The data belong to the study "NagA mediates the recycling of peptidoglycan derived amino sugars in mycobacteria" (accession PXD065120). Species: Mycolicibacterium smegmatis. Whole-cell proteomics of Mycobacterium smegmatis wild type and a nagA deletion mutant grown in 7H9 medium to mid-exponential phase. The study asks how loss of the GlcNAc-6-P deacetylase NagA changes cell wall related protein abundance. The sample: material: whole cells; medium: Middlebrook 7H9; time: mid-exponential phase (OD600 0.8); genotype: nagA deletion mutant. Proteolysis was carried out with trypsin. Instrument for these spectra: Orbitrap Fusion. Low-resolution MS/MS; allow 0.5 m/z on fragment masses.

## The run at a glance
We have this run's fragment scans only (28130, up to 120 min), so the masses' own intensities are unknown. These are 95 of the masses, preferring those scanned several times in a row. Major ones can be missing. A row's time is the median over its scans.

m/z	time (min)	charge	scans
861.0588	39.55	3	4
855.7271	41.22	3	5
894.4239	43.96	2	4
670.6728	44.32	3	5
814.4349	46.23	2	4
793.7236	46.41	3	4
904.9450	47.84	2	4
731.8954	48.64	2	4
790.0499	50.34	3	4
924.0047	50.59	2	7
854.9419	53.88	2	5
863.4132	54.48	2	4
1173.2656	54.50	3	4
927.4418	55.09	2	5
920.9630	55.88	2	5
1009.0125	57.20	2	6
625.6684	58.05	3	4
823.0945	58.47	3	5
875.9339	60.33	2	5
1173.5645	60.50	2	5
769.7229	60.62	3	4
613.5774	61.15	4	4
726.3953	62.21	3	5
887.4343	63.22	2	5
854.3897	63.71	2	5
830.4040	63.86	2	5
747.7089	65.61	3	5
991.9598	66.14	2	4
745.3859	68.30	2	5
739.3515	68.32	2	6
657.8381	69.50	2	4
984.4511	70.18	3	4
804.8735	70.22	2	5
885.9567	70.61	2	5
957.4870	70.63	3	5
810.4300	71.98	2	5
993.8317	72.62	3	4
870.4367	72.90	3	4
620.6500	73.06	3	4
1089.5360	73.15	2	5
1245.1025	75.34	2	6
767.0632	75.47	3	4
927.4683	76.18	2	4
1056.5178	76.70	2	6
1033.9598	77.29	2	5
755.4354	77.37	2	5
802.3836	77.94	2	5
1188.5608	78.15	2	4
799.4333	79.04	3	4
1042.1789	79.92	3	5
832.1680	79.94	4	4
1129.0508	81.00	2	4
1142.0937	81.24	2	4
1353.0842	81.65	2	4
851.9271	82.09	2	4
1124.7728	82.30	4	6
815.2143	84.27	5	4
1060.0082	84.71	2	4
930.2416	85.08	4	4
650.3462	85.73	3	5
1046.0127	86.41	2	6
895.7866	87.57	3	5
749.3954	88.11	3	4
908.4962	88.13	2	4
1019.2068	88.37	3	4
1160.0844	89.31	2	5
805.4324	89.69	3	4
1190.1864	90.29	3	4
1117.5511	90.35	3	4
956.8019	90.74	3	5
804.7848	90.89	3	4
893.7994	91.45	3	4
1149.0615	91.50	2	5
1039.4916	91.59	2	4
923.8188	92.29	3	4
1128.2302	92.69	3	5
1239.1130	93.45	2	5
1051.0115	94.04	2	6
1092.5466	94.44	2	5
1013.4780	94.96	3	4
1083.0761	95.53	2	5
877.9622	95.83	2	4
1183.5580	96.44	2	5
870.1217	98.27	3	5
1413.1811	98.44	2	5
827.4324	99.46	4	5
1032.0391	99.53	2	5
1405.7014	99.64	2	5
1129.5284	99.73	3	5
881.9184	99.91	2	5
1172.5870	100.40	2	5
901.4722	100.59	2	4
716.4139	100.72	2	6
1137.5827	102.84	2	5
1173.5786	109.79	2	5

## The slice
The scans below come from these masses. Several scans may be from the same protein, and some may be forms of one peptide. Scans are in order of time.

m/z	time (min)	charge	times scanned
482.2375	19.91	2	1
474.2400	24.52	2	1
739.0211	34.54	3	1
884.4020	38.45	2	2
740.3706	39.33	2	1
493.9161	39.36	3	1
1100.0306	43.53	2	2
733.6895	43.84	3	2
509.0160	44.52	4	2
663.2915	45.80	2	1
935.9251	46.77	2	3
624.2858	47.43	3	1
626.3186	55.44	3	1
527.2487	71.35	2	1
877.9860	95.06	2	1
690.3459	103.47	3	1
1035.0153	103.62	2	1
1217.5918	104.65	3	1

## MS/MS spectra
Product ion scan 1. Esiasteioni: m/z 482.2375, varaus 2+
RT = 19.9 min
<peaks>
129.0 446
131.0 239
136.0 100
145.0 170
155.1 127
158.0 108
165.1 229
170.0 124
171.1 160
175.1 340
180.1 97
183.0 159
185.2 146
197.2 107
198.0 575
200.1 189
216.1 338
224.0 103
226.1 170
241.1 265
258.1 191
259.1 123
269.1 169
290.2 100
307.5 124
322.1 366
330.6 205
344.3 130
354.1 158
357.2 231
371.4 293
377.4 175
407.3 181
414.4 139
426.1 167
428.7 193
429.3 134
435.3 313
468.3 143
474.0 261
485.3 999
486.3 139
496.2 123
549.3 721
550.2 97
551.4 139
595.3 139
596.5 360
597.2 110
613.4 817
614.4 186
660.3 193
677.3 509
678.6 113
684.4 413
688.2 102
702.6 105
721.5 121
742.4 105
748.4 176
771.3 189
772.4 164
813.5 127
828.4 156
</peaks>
Peptide call: AGSAQNLM(ox)R (prob. 0.99)
Fragment assignments:
| m/z | ion |
|---|---|
| 129.0 | b2 |
| 158.0 | y1-17 |
| 175.1 | y1 |
| 198.0 | b3-18 |
| 216.1 | b3 |
| 269.1 | b4-18 |
| 322.1 | y2 |
| 435.3 | y3 |
| 549.3 | y4 |
| 550.2 | y4 M+1 |
| 677.3 | y5 |
| 748.4 | y6 |
| 771.3 | b8-18 |

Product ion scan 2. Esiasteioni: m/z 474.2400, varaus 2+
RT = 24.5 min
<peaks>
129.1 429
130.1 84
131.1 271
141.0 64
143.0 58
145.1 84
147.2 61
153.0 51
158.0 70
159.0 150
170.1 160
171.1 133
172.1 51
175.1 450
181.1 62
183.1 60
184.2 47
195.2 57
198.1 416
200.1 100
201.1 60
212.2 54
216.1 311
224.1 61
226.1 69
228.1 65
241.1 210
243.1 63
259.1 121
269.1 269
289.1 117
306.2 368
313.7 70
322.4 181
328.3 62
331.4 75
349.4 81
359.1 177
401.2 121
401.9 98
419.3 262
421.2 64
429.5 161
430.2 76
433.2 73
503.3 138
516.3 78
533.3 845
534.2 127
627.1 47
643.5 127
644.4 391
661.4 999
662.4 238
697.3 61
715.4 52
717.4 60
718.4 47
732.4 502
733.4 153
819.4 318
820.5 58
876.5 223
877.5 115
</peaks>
Against scan 1, this peptide measures about 16.00 Da lighter. Shared peaks include that scan's b2, b3 and y1. Moved by the same mass: scan 1's y2 to 306.2, y3 to 419.3, y4 to 533.3, y5 to 661.4, y6 to 732.4.
Peptide call: AGSAQNLMR (prob. 0.99)
Fragment assignments:
| m/z | ion |
|---|---|
| 129.1 | b2 |
| 175.1 | y1 |
| 198.1 | b3-18 |
| 216.1 | b3 |
| 269.1 | b4-18 |
| 289.1 | y2-17 |
| 306.2 | y2 |
| 331.4 | y5^2 |
| 401.2 | y3-18 |
| 419.3 | y3 |
| 516.3 | y4-17 |
| 533.3 | y4 |
| 534.2 | y4 M+1 |
| 644.4 | y5-17 |
| 661.4 | y5 |
| 662.4 | y5 M+1 |
| 715.4 | y6-17 |
| 732.4 | y6 |
| 733.4 | y6 M+1 |
| 819.4 | y7 |
| 820.5 | y7 M+1 |
| 876.5 | y8 |
| 877.5 | y8 M+1 |

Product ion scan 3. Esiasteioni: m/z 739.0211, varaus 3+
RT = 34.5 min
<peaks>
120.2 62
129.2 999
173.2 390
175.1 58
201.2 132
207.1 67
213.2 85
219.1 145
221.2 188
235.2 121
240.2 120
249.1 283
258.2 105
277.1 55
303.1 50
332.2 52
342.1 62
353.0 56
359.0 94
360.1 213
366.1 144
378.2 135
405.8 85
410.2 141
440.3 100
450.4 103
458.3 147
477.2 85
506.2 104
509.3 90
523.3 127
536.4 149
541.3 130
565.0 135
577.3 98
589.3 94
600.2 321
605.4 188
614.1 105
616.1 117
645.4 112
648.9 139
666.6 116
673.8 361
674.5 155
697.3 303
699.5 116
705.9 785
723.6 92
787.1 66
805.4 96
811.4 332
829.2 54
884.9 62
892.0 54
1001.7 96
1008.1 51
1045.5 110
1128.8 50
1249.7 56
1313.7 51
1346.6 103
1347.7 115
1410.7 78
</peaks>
Peptide call: SIKETFVPPTNHTYPHM(ox)EA (prob. 0.99)
Fragment assignments:
| m/z | ion |
|---|---|
| 120.2 | imm(F) |
| 173.2 | a2 |
| 201.2 | b2 |
| 219.1 | y2 |
| 366.1 | y3 |
| 440.3 | b4-18 |
| 458.3 | b4 |
| 541.3 | b5-18 |
| 600.2 | y5 |
| 697.3 | y12-18^2 or y12-17^2 |
| 705.9 | y12^2 |
| 805.4 | b7 |
| 829.2 | y14^2 |
| 1008.1 | y17^2 |
| 1313.7 | y11 |
| 1410.7 | y12 |

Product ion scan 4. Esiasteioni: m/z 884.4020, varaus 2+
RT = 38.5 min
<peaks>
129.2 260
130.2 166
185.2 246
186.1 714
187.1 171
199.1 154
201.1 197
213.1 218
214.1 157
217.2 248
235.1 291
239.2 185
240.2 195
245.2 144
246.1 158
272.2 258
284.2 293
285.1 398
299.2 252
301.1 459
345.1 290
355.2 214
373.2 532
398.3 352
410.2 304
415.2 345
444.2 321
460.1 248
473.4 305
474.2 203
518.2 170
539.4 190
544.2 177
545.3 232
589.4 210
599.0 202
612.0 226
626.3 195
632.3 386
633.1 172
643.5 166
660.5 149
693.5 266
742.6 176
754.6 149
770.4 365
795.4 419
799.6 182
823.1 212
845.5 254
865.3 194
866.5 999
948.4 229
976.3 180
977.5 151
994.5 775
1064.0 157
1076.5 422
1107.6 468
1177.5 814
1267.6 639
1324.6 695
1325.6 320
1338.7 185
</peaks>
Peptide call: AENDAC(cam)LQAYGTTPTR (prob. 0.99)
Fragment assignments:
| m/z | ion |
|---|---|
| 201.1 | b2 |
| 355.2 | y3-18 |
| 373.2 | y3 |
| 474.2 | y4 |
| 632.3 | y6 |
| 633.1 | y6 M+1 |
| 795.4 | y7 |
| 866.5 | y8 |
| 994.5 | y9 |
| 1107.6 | y10 |
| 1267.6 | y11 |
| 1338.7 | y12 |

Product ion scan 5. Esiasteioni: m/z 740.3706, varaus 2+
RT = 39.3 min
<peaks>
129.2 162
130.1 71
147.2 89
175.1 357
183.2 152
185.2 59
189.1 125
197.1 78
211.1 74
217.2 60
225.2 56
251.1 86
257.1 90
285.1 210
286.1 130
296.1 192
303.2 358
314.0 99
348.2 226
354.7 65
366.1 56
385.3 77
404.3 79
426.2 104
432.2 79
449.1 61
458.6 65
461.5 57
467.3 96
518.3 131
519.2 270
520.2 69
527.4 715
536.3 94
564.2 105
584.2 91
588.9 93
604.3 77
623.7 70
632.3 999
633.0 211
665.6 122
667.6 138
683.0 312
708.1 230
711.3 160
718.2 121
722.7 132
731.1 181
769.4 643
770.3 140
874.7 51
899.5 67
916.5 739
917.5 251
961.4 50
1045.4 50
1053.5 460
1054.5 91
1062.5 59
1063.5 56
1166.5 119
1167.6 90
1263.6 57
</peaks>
Peptide call: DTPLHFHLSEQR (prob. 0.99)
Fragment assignments:
| m/z | ion |
|---|---|
| 175.1 | y1 |
| 189.1 | a2 |
| 217.2 | b2 |
| 285.1 | y2-18 |
| 296.1 | b3-18 |
| 303.2 | y2 |
| 314.0 | b3 |
| 385.3 | y6^2 |
| 432.2 | y3 |
| 518.3 | y8-18^2 |
| 519.2 | y4 |
| 520.2 | y4 M+1 |
| 527.4 | y8^2 |
| 536.3 | a5 |
| 564.2 | b5 |
| 584.2 | y9^2 |
| 632.3 | y5 |
| 683.0 | y11^2 |
| 711.3 | b6 |
| 769.4 | y6 |
| 770.3 | y6 M+1 |
| 899.5 | y7-17 |
| 916.5 | y7 |
| 917.5 | y7 M+1 |
| 961.4 | b8 |
| 1053.5 | y8 |
| 1054.5 | y8 M+1 |
| 1166.5 | y9 |
| 1167.6 | y9 M+1 |
| 1263.6 | y10 |

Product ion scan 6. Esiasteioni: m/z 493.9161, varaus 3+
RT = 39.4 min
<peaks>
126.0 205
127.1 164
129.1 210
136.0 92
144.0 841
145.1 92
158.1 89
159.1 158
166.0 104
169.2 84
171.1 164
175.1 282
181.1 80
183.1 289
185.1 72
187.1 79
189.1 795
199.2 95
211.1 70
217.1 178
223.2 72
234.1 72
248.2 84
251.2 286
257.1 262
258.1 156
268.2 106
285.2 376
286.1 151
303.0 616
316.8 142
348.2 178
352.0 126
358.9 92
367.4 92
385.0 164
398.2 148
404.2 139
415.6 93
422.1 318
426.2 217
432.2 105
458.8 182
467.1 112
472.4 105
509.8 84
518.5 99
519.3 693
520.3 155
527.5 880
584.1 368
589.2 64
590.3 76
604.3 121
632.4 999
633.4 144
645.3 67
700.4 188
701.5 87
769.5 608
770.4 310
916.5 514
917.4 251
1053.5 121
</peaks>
The same neutral mass as scan 5, in a different charge state and at about the same time. Recurring here: that scan's y2, y3, y4, y6, y7, y8, y8^2 and y9^2.
Peptide call: DTPLHFHLSEQR (prob. 0.99)
Fragment assignments:
| m/z | ion |
|---|---|
| 158.1 | y1-17 |
| 175.1 | y1 |
| 189.1 | a2 |
| 199.2 | b2-18 |
| 217.1 | b2 |
| 285.2 | y2-18 |
| 303.0 | y2 |
| 316.8 | y5^2 |
| 422.1 | y10^3 |
| 432.2 | y3 |
| 458.8 | y7^2 |
| 472.4 | b8-18^2 |
| 519.3 | y4 |
| 520.3 | y4 M+1 |
| 527.5 | y8^2 |
| 584.1 | y9^2 |
| 589.2 | b10^2 |
| 632.4 | y5 or y10^2 |
| 769.5 | y6 |
| 770.4 | y6 M+1 |
| 916.5 | y7 |
| 917.4 | y7 M+1 |
| 1053.5 | y8 |

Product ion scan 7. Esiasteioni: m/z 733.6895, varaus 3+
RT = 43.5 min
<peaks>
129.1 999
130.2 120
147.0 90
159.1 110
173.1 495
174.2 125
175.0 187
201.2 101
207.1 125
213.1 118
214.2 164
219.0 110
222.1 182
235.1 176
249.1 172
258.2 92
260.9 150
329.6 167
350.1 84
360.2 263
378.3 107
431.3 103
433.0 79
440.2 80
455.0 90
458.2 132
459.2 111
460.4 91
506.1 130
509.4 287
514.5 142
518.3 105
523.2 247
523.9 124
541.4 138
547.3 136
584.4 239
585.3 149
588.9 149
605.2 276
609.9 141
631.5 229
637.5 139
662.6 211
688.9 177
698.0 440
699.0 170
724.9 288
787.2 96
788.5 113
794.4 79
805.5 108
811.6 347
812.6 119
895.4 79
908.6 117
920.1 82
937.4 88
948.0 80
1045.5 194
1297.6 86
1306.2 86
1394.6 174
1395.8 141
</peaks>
Against scan 3, this peptide measures about 15.99 Da lighter. Recurring here: scan 3's b2, b4, b7 and y2. Shifted by that mass, divided by the ion's charge: scan 3's y3 to 350.1, y5 to 584.4, y11 to 1297.6, y12 to 1394.6, y12^2 to 698.0.
Peptide call: SIKETFVPPTNHTYPHMEA (prob. 0.90)
Fragment assignments:
| m/z | ion |
|---|---|
| 173.1 | a2 |
| 201.2 | b2 |
| 219.0 | y2 |
| 350.1 | y3 |
| 440.2 | b4-18 |
| 458.2 | b4 |
| 541.4 | b5-18 or y9-18^2 |
| 584.4 | y5 |
| 698.0 | y12^2 |
| 788.5 | b7-17 |
| 805.5 | b7 |
| 1297.6 | y11 |
| 1394.6 | y12 |
| 1395.8 | y12 M+1 |

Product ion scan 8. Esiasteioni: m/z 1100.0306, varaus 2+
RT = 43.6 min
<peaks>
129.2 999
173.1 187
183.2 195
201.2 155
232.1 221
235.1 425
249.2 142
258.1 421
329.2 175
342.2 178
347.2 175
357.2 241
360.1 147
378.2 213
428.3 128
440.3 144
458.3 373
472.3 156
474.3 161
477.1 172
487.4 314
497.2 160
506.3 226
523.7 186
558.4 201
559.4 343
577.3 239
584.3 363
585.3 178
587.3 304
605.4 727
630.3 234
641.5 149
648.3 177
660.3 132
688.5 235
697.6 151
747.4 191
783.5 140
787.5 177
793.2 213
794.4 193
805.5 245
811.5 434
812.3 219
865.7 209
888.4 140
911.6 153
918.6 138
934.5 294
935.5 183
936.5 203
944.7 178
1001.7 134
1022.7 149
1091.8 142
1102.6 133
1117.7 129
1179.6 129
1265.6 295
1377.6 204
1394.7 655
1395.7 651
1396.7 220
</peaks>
Same neutral mass as scan 7, at another charge and at about the same time. Recurring here: that scan's b2, b4, b7, y5 and y12.
Peptide call: SIKETFVPPTNHTYPHMEA (prob. 0.90)
Fragment assignments:
| m/z | ion |
|---|---|
| 173.1 | a2 |
| 183.2 | b2-18 |
| 201.2 | b2 |
| 329.2 | b3 |
| 440.3 | b4-18 |
| 458.3 | b4 |
| 487.4 | y4 |
| 559.4 | b5 |
| 584.3 | y5 |
| 585.3 | y5 M+1 |
| 688.5 | b6-18 |
| 747.4 | y6 |
| 787.5 | b7-18 |
| 805.5 | b7 |
| 1377.6 | y12-17 |
| 1394.7 | y12 |
| 1395.7 | y12 M+1 |

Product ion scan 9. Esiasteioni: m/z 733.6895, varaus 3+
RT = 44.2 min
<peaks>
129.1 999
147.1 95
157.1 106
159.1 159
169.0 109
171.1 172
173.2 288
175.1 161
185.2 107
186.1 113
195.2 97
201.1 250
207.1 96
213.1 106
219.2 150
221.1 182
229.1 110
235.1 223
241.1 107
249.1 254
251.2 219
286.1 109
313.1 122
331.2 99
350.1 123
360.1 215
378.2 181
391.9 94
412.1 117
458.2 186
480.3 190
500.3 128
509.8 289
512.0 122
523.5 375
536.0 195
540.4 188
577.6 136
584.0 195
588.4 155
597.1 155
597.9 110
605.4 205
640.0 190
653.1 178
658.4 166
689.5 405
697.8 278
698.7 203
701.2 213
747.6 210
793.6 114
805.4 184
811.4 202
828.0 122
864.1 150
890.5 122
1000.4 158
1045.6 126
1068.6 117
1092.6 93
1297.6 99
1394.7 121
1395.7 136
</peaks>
The same precursor as scan 7. The peaks in common include that scan's b2, b4, b7, y2, y3, y11, y12 and y12^2.
Peptide call: SIKETFVPPTNHTYPHMEA (prob. 0.98)
Fragment assignments:
| m/z | ion |
|---|---|
| 173.2 | a2 |
| 201.1 | b2 |
| 219.2 | y2 |
| 350.1 | y3 |
| 458.2 | b4 |
| 500.3 | b9^2 |
| 697.8 | y12^2 |
| 747.6 | y13^2 |
| 805.4 | b7 |
| 1297.6 | y11 |
| 1394.7 | y12 |

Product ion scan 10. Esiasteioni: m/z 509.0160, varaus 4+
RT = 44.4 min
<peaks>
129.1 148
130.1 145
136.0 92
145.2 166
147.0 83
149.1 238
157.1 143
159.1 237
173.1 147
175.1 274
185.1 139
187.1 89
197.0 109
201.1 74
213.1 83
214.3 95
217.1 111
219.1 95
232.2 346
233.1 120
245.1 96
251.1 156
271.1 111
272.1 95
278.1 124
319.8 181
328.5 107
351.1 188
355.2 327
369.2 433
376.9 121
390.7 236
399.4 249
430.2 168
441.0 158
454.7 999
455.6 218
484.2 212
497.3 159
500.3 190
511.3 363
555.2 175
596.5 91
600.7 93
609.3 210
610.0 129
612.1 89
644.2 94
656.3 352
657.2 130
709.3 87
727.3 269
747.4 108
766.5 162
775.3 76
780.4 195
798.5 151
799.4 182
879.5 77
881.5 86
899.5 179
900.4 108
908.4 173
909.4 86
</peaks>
Peptide call: RGHWTAAQLLTAATADGHR (prob. 0.99)
Fragment assignments:
| m/z | ion |
|---|---|
| 129.1 | a1 |
| 157.1 | y1-18 or y2^2 |
| 159.1 | imm(W) |
| 175.1 | y1 |
| 185.1 | y3^2 |
| 197.0 | b2-17 |
| 319.8 | b5^2 |
| 351.1 | b3 |
| 355.2 | b6^2 |
| 369.2 | y3 |
| 454.7 | b8^2 |
| 484.2 | y4 |
| 511.3 | b9^2 |
| 555.2 | y5 |
| 656.3 | y6 |
| 657.2 | y6 M+1 |
| 709.3 | b6 |
| 727.3 | y7 |
| 775.3 | b15^2 |
| 780.4 | b7 |
| 798.5 | y8 |
| 899.5 | y9 |
| 900.4 | y9 M+1 |
| 908.4 | b8 |
| 909.4 | b8 M+1 |

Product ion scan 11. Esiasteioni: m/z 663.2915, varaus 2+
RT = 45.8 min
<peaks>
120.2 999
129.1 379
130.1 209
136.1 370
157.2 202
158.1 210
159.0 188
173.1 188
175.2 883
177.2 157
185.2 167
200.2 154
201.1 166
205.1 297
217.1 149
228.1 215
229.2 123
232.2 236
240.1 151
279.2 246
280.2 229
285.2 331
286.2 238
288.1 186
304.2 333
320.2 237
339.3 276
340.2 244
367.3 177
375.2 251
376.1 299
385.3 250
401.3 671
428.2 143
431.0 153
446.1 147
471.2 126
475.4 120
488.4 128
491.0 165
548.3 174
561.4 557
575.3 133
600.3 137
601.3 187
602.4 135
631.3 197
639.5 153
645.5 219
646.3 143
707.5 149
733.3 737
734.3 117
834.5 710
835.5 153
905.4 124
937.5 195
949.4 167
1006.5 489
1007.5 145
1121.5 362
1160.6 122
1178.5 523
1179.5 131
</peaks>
Peptide call: FGDGDTATWAER (prob. 0.99)
Fragment assignments:
| m/z | ion |
|---|---|
| 157.2 | y1-18 |
| 158.1 | y1-17 |
| 175.2 | y1 |
| 177.2 | a2 |
| 205.1 | b2 |
| 304.2 | y2 |
| 320.2 | b3 |
| 367.3 | y6^2 |
| 375.2 | y3 |
| 475.4 | y8^2 |
| 561.4 | y4 or y10^2 |
| 575.3 | b6-18 |
| 733.3 | y6 |
| 734.3 | y6 M+1 |
| 834.5 | y7 |
| 835.5 | y7 M+1 |
| 949.4 | y8 |
| 1006.5 | y9 |
| 1007.5 | y9 M+1 |
| 1121.5 | y10 |
| 1160.6 | y11-18 |
| 1178.5 | y11 |
| 1179.5 | y11 M+1 |

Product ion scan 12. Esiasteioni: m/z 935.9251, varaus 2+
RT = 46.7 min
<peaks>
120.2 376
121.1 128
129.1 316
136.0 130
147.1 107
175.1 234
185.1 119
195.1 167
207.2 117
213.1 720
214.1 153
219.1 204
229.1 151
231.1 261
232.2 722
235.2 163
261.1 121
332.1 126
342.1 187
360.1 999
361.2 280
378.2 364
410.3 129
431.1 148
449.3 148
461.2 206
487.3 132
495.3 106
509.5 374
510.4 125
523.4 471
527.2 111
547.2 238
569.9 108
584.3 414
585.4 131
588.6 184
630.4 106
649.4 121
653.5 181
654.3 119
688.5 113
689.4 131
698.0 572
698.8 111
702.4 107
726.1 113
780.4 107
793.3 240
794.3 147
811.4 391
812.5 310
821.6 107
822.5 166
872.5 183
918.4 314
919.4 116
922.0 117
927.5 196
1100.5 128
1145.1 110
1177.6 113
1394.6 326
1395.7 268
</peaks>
Against scan 8, this peptide measures about 328.21 Da lighter. The peaks in common include that scan's y4, y5 and y12. Shifted by that mass: scan 8's b5 to 231.1 (b2 here).
Peptide call: ETFVPPTNHTYPHMEA (prob. 0.90)
Fragment assignments:
| m/z | ion |
|---|---|
| 120.2 | imm(F) |
| 136.0 | imm(Y) |
| 213.1 | b2-18 |
| 219.1 | y2 |
| 231.1 | b2 |
| 332.1 | y3-18 |
| 360.1 | b3-18 |
| 361.2 | b3-18 M+1 |
| 378.2 | b3 |
| 449.3 | a4 |
| 487.3 | y4 |
| 584.3 | y5 |
| 585.4 | y5 M+1 |
| 649.4 | y11^2 |
| 698.0 | y12^2 |
| 1394.6 | y12 |
| 1395.7 | y12 M+1 |

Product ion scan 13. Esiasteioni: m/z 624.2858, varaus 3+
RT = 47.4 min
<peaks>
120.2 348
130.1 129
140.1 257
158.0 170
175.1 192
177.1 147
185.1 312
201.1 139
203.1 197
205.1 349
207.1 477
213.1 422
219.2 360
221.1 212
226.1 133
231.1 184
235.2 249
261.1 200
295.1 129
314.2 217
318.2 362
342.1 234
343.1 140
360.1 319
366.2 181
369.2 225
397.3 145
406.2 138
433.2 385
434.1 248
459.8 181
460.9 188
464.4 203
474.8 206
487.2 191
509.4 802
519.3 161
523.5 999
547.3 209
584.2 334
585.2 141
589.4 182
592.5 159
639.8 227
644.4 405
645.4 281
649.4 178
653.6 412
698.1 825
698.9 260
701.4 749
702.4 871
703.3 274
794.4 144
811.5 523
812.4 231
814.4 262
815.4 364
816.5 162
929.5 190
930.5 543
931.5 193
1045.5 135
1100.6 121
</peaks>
The same neutral mass as scan 12, in a different charge state. The peaks in common include that scan's b2, y2, y4, y5, y11^2 and y12^2.
Peptide call: ETFVPPTNHTYPHMEA (prob. 0.90)
Fragment assignments:
| m/z | ion |
|---|---|
| 120.2 | imm(F) |
| 201.1 | y2-18 |
| 203.1 | a2 |
| 213.1 | b2-18 |
| 219.2 | y2 |
| 231.1 | b2 |
| 360.1 | b3-18 |
| 433.2 | y11^3 |
| 487.2 | y4 |
| 584.2 | y5 |
| 585.2 | y5 M+1 |
| 644.4 | b11^2 |
| 649.4 | y11^2 |
| 698.1 | y12^2 |

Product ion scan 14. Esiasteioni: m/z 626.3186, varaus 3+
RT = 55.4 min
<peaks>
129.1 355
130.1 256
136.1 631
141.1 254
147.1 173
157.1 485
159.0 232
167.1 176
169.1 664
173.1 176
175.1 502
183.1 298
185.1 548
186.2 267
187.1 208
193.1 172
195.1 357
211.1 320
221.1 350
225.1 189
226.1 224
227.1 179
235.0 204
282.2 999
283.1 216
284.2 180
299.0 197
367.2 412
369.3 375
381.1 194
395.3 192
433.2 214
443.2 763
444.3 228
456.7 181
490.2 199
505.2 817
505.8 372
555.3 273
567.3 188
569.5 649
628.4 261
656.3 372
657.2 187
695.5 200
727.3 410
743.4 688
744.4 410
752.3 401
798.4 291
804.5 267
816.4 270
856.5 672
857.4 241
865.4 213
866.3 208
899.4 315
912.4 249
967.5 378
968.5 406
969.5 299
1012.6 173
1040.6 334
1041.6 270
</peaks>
Compared with scan 10, the neutral mass is about 156.10 Da lighter. Shared peaks include scan 10's y1, y3, y3^2, y5, y6, y7, y8 and y9. Shifted by that mass, divided by the ion's charge: that scan's b3 to 195.1 (b2 here), b8 to 752.3 (b7 here), b9^2 to 433.2 (b8^2 here).
Peptide call: GHWTAAQLLTAATADGHR (prob. 0.99)
Fragment assignments:
| m/z | ion |
|---|---|
| 159.0 | imm(W) |
| 167.1 | a2 |
| 175.1 | y1 |
| 185.1 | y3^2 |
| 195.1 | b2 |
| 369.3 | y3 |
| 381.1 | b3 |
| 433.2 | b8^2 |
| 490.2 | b9^2 |
| 555.3 | y5 |
| 656.3 | y6 |
| 657.2 | y6 M+1 |
| 727.3 | y7 |
| 752.3 | b7 |
| 798.4 | y8 |
| 865.4 | b8 |
| 899.4 | y9 |
| 1012.6 | y10 |

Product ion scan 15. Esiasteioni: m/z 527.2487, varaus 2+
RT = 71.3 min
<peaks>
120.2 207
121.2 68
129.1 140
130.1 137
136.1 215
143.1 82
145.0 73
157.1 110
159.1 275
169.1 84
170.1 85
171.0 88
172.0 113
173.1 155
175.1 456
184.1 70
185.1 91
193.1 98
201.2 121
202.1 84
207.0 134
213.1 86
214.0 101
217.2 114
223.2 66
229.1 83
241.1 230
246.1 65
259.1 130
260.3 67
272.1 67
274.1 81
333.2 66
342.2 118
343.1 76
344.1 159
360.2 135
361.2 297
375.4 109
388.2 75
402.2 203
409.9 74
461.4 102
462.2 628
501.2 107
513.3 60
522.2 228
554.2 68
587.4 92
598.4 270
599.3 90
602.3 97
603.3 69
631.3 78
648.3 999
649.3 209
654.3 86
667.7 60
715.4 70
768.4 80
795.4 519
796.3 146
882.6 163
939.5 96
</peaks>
Peptide call: GGGSFWTWR (prob. 0.99)
Fragment assignments:
| m/z | ion |
|---|---|
| 120.2 | imm(F) |
| 157.1 | y1-18 |
| 159.1 | imm(W) |
| 172.0 | b3 |
| 175.1 | y1 |
| 241.1 | b4-18 |
| 259.1 | b4 |
| 344.1 | y2-17 |
| 361.2 | y2 |
| 388.2 | b5-18 |
| 462.2 | y3 |
| 631.3 | y4-17 |
| 648.3 | y4 |
| 649.3 | y4 M+1 |
| 795.4 | y5 |
| 796.3 | y5 M+1 |
| 882.6 | y6 |
| 939.5 | y7 |

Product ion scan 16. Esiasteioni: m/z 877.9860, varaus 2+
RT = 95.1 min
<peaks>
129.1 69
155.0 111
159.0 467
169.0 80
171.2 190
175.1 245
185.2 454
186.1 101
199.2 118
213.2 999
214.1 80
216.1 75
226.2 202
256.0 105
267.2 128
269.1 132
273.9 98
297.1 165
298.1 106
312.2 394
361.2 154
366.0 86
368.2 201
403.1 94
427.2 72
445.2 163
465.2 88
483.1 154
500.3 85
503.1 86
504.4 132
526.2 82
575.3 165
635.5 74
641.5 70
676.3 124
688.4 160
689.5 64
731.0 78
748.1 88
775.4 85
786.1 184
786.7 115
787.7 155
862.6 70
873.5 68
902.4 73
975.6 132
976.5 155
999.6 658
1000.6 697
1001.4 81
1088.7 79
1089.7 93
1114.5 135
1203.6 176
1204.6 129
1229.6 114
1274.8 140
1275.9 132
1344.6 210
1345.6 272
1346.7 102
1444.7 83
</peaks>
Peptide call: IAPGAAADLVTVSLDSVR (prob. 0.99)
Fragment assignments:
| m/z | ion |
|---|---|
| 175.1 | y1 |
| 185.2 | b2 |
| 361.2 | y3 |
| 676.3 | y6 |
| 775.4 | y7 |
| 786.1 | y16^2 |
| 975.6 | y9 |
| 1088.7 | y10 |
| 1203.6 | y11 |
| 1204.6 | y11 M+1 |
| 1274.8 | y12 |
| 1275.9 | y12 M+1 |
| 1345.6 | y13 |
| 1346.7 | y13 M+1 |

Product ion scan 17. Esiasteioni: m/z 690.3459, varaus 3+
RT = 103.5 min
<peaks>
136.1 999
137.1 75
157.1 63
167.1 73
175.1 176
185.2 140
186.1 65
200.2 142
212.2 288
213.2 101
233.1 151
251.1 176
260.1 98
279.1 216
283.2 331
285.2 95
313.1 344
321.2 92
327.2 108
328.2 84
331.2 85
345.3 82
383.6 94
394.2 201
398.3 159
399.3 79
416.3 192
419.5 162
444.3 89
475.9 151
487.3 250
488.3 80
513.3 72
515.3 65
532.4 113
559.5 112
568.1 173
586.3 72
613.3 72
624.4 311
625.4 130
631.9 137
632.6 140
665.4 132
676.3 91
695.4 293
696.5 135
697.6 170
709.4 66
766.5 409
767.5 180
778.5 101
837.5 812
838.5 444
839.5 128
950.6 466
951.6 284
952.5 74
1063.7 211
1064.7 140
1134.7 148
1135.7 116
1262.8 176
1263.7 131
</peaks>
Peptide call: YDDPNAMGAALIAAAHAAGIR (prob. 0.99)
Fragment assignments:
| m/z | ion |
|---|---|
| 136.1 | imm(Y) |
| 157.1 | y1-18 |
| 175.1 | y1 |
| 251.1 | a2 |
| 279.1 | b2 |
| 313.1 | y6^2 |
| 327.2 | y3-18 |
| 345.3 | y3 |
| 394.2 | b3 |
| 398.3 | y4-18 |
| 416.3 | y4 |
| 419.5 | y9^2 |
| 475.9 | y10^2 |
| 487.3 | y5 |
| 488.3 | y5 M+1 |
| 532.4 | y11^2 |
| 568.1 | y12^2 |
| 624.4 | y6 |
| 625.4 | y6 M+1 |
| 631.9 | y14^2 |
| 676.3 | b6 |
| 695.4 | y7 |
| 696.5 | y7 M+1 |
| 697.6 | y15^2 |
| 766.5 | y8 |
| 767.5 | y8 M+1 |
| 837.5 | y9 |
| 950.6 | y10 |
| 951.6 | y10 M+1 |
| 1063.7 | y11 |
| 1064.7 | y11 M+1 |
| 1134.7 | y12 |
| 1135.7 | y12 M+1 |
| 1262.8 | y14 |
| 1263.7 | y14 M+1 |

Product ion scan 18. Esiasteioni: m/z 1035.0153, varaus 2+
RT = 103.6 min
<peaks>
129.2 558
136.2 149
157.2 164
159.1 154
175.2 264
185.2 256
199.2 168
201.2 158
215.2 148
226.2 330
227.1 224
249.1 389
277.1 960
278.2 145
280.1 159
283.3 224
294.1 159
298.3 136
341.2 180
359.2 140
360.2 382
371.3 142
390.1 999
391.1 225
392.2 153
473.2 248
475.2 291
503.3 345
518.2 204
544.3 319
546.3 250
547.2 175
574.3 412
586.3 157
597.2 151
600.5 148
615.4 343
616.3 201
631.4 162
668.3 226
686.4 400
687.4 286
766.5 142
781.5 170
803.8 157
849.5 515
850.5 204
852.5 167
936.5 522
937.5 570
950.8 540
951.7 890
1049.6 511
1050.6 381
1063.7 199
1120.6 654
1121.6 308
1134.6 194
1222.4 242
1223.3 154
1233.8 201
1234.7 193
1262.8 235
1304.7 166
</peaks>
Same neutral mass as scan 17, in a different charge state and at about the same time. Shared peaks include that scan's y1, y8, y10, y11, y12 and y14.
Peptide call: YDDPNAMGAALIAAAHAAGIR (prob. 0.90)
Fragment assignments:
| m/z | ion |
|---|---|
| 157.2 | y1-18 |
| 175.2 | y1 |
| 473.2 | b4-18 |
| 766.5 | y8 |
| 950.8 | y10 |
| 1063.7 | y11 |
| 1134.6 | y12 |
| 1262.8 | y14 |

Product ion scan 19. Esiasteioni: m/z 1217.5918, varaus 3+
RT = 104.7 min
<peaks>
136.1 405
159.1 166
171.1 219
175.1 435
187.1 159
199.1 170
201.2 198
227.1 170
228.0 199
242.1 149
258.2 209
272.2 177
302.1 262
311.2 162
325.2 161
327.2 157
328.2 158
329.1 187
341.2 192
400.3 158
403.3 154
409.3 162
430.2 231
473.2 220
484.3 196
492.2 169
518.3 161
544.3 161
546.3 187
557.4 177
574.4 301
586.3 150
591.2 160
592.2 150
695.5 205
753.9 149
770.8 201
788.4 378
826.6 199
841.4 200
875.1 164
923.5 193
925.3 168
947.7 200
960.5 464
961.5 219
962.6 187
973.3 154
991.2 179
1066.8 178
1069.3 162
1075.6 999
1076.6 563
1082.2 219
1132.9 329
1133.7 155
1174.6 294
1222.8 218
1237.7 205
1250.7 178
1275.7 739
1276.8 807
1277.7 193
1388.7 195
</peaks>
Peptide call: TSYFADHTWLGDEQVADNVLITVDGDTITAVQR (prob. 0.90)
Fragment assignments:
| m/z | ion |
|---|---|
| 136.1 | imm(Y) |
| 159.1 | imm(W) |
| 171.1 | b2-18 |
| 175.1 | y1 |
| 473.2 | y4 |
| 574.4 | y5 |
| 788.4 | y7 |
| 826.6 | b14^2 |
| 923.5 | b8 |
| 960.5 | y9 |
| 961.5 | y9 M+1 |
| 1075.6 | y10 or b19^2 |
| 1174.6 | y11 |
| 1275.7 | y12 |
| 1388.7 | y13 |

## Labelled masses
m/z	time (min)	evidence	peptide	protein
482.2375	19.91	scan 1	AGSAQNLM(ox)R	rocA
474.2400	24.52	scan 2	AGSAQNLMR	rocA
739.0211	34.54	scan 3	SIKETFVPPTNHTYPHM(ox)EA	rocA
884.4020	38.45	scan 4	AENDAC(cam)LQAYGTTPTR	hutF
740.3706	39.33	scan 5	DTPLHFHLSEQR	hutF
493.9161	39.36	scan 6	DTPLHFHLSEQR	hutF
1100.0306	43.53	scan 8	SIKETFVPPTNHTYPHMEA	rocA
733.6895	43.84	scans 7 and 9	SIKETFVPPTNHTYPHMEA	rocA
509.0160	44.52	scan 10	RGHWTAAQLLTAATADGHR	hutF
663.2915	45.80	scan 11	FGDGDTATWAER	hutF
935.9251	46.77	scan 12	ETFVPPTNHTYPHMEA	rocA
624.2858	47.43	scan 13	ETFVPPTNHTYPHMEA	rocA
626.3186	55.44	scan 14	GHWTAAQLLTAATADGHR	hutF
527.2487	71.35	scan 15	GGGSFWTWR	hutF
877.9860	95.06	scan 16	IAPGAAADLVTVSLDSVR	hutF
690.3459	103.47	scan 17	YDDPNAMGAALIAAAHAAGIR	hutF
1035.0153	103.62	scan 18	YDDPNAMGAALIAAAHAAGIR	hutF
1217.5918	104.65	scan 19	TSYFADHTWLGDEQVADNVLITVDGDTITAVQR	hutF

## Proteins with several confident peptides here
- Scans 1, 2, 3, 7, 8, 9, 12 and 13: 3 peptides of L-glutamate gamma-semialdehyde dehydrogenase (rocA, I7GET1). These scans cover residues 510-518 and 524-542 of its 542 residues.
- Scans 4, 5, 6, 10, 11, 14, 15, 16, 17, 18 and 19: 9 peptides of Formiminoglutamate deiminase (hutF, A0QRN5). These scans cover residues 2-34, 72-80, 129-149, 173-184, 222-249, 341-359 and 369-386 of its 443 residues.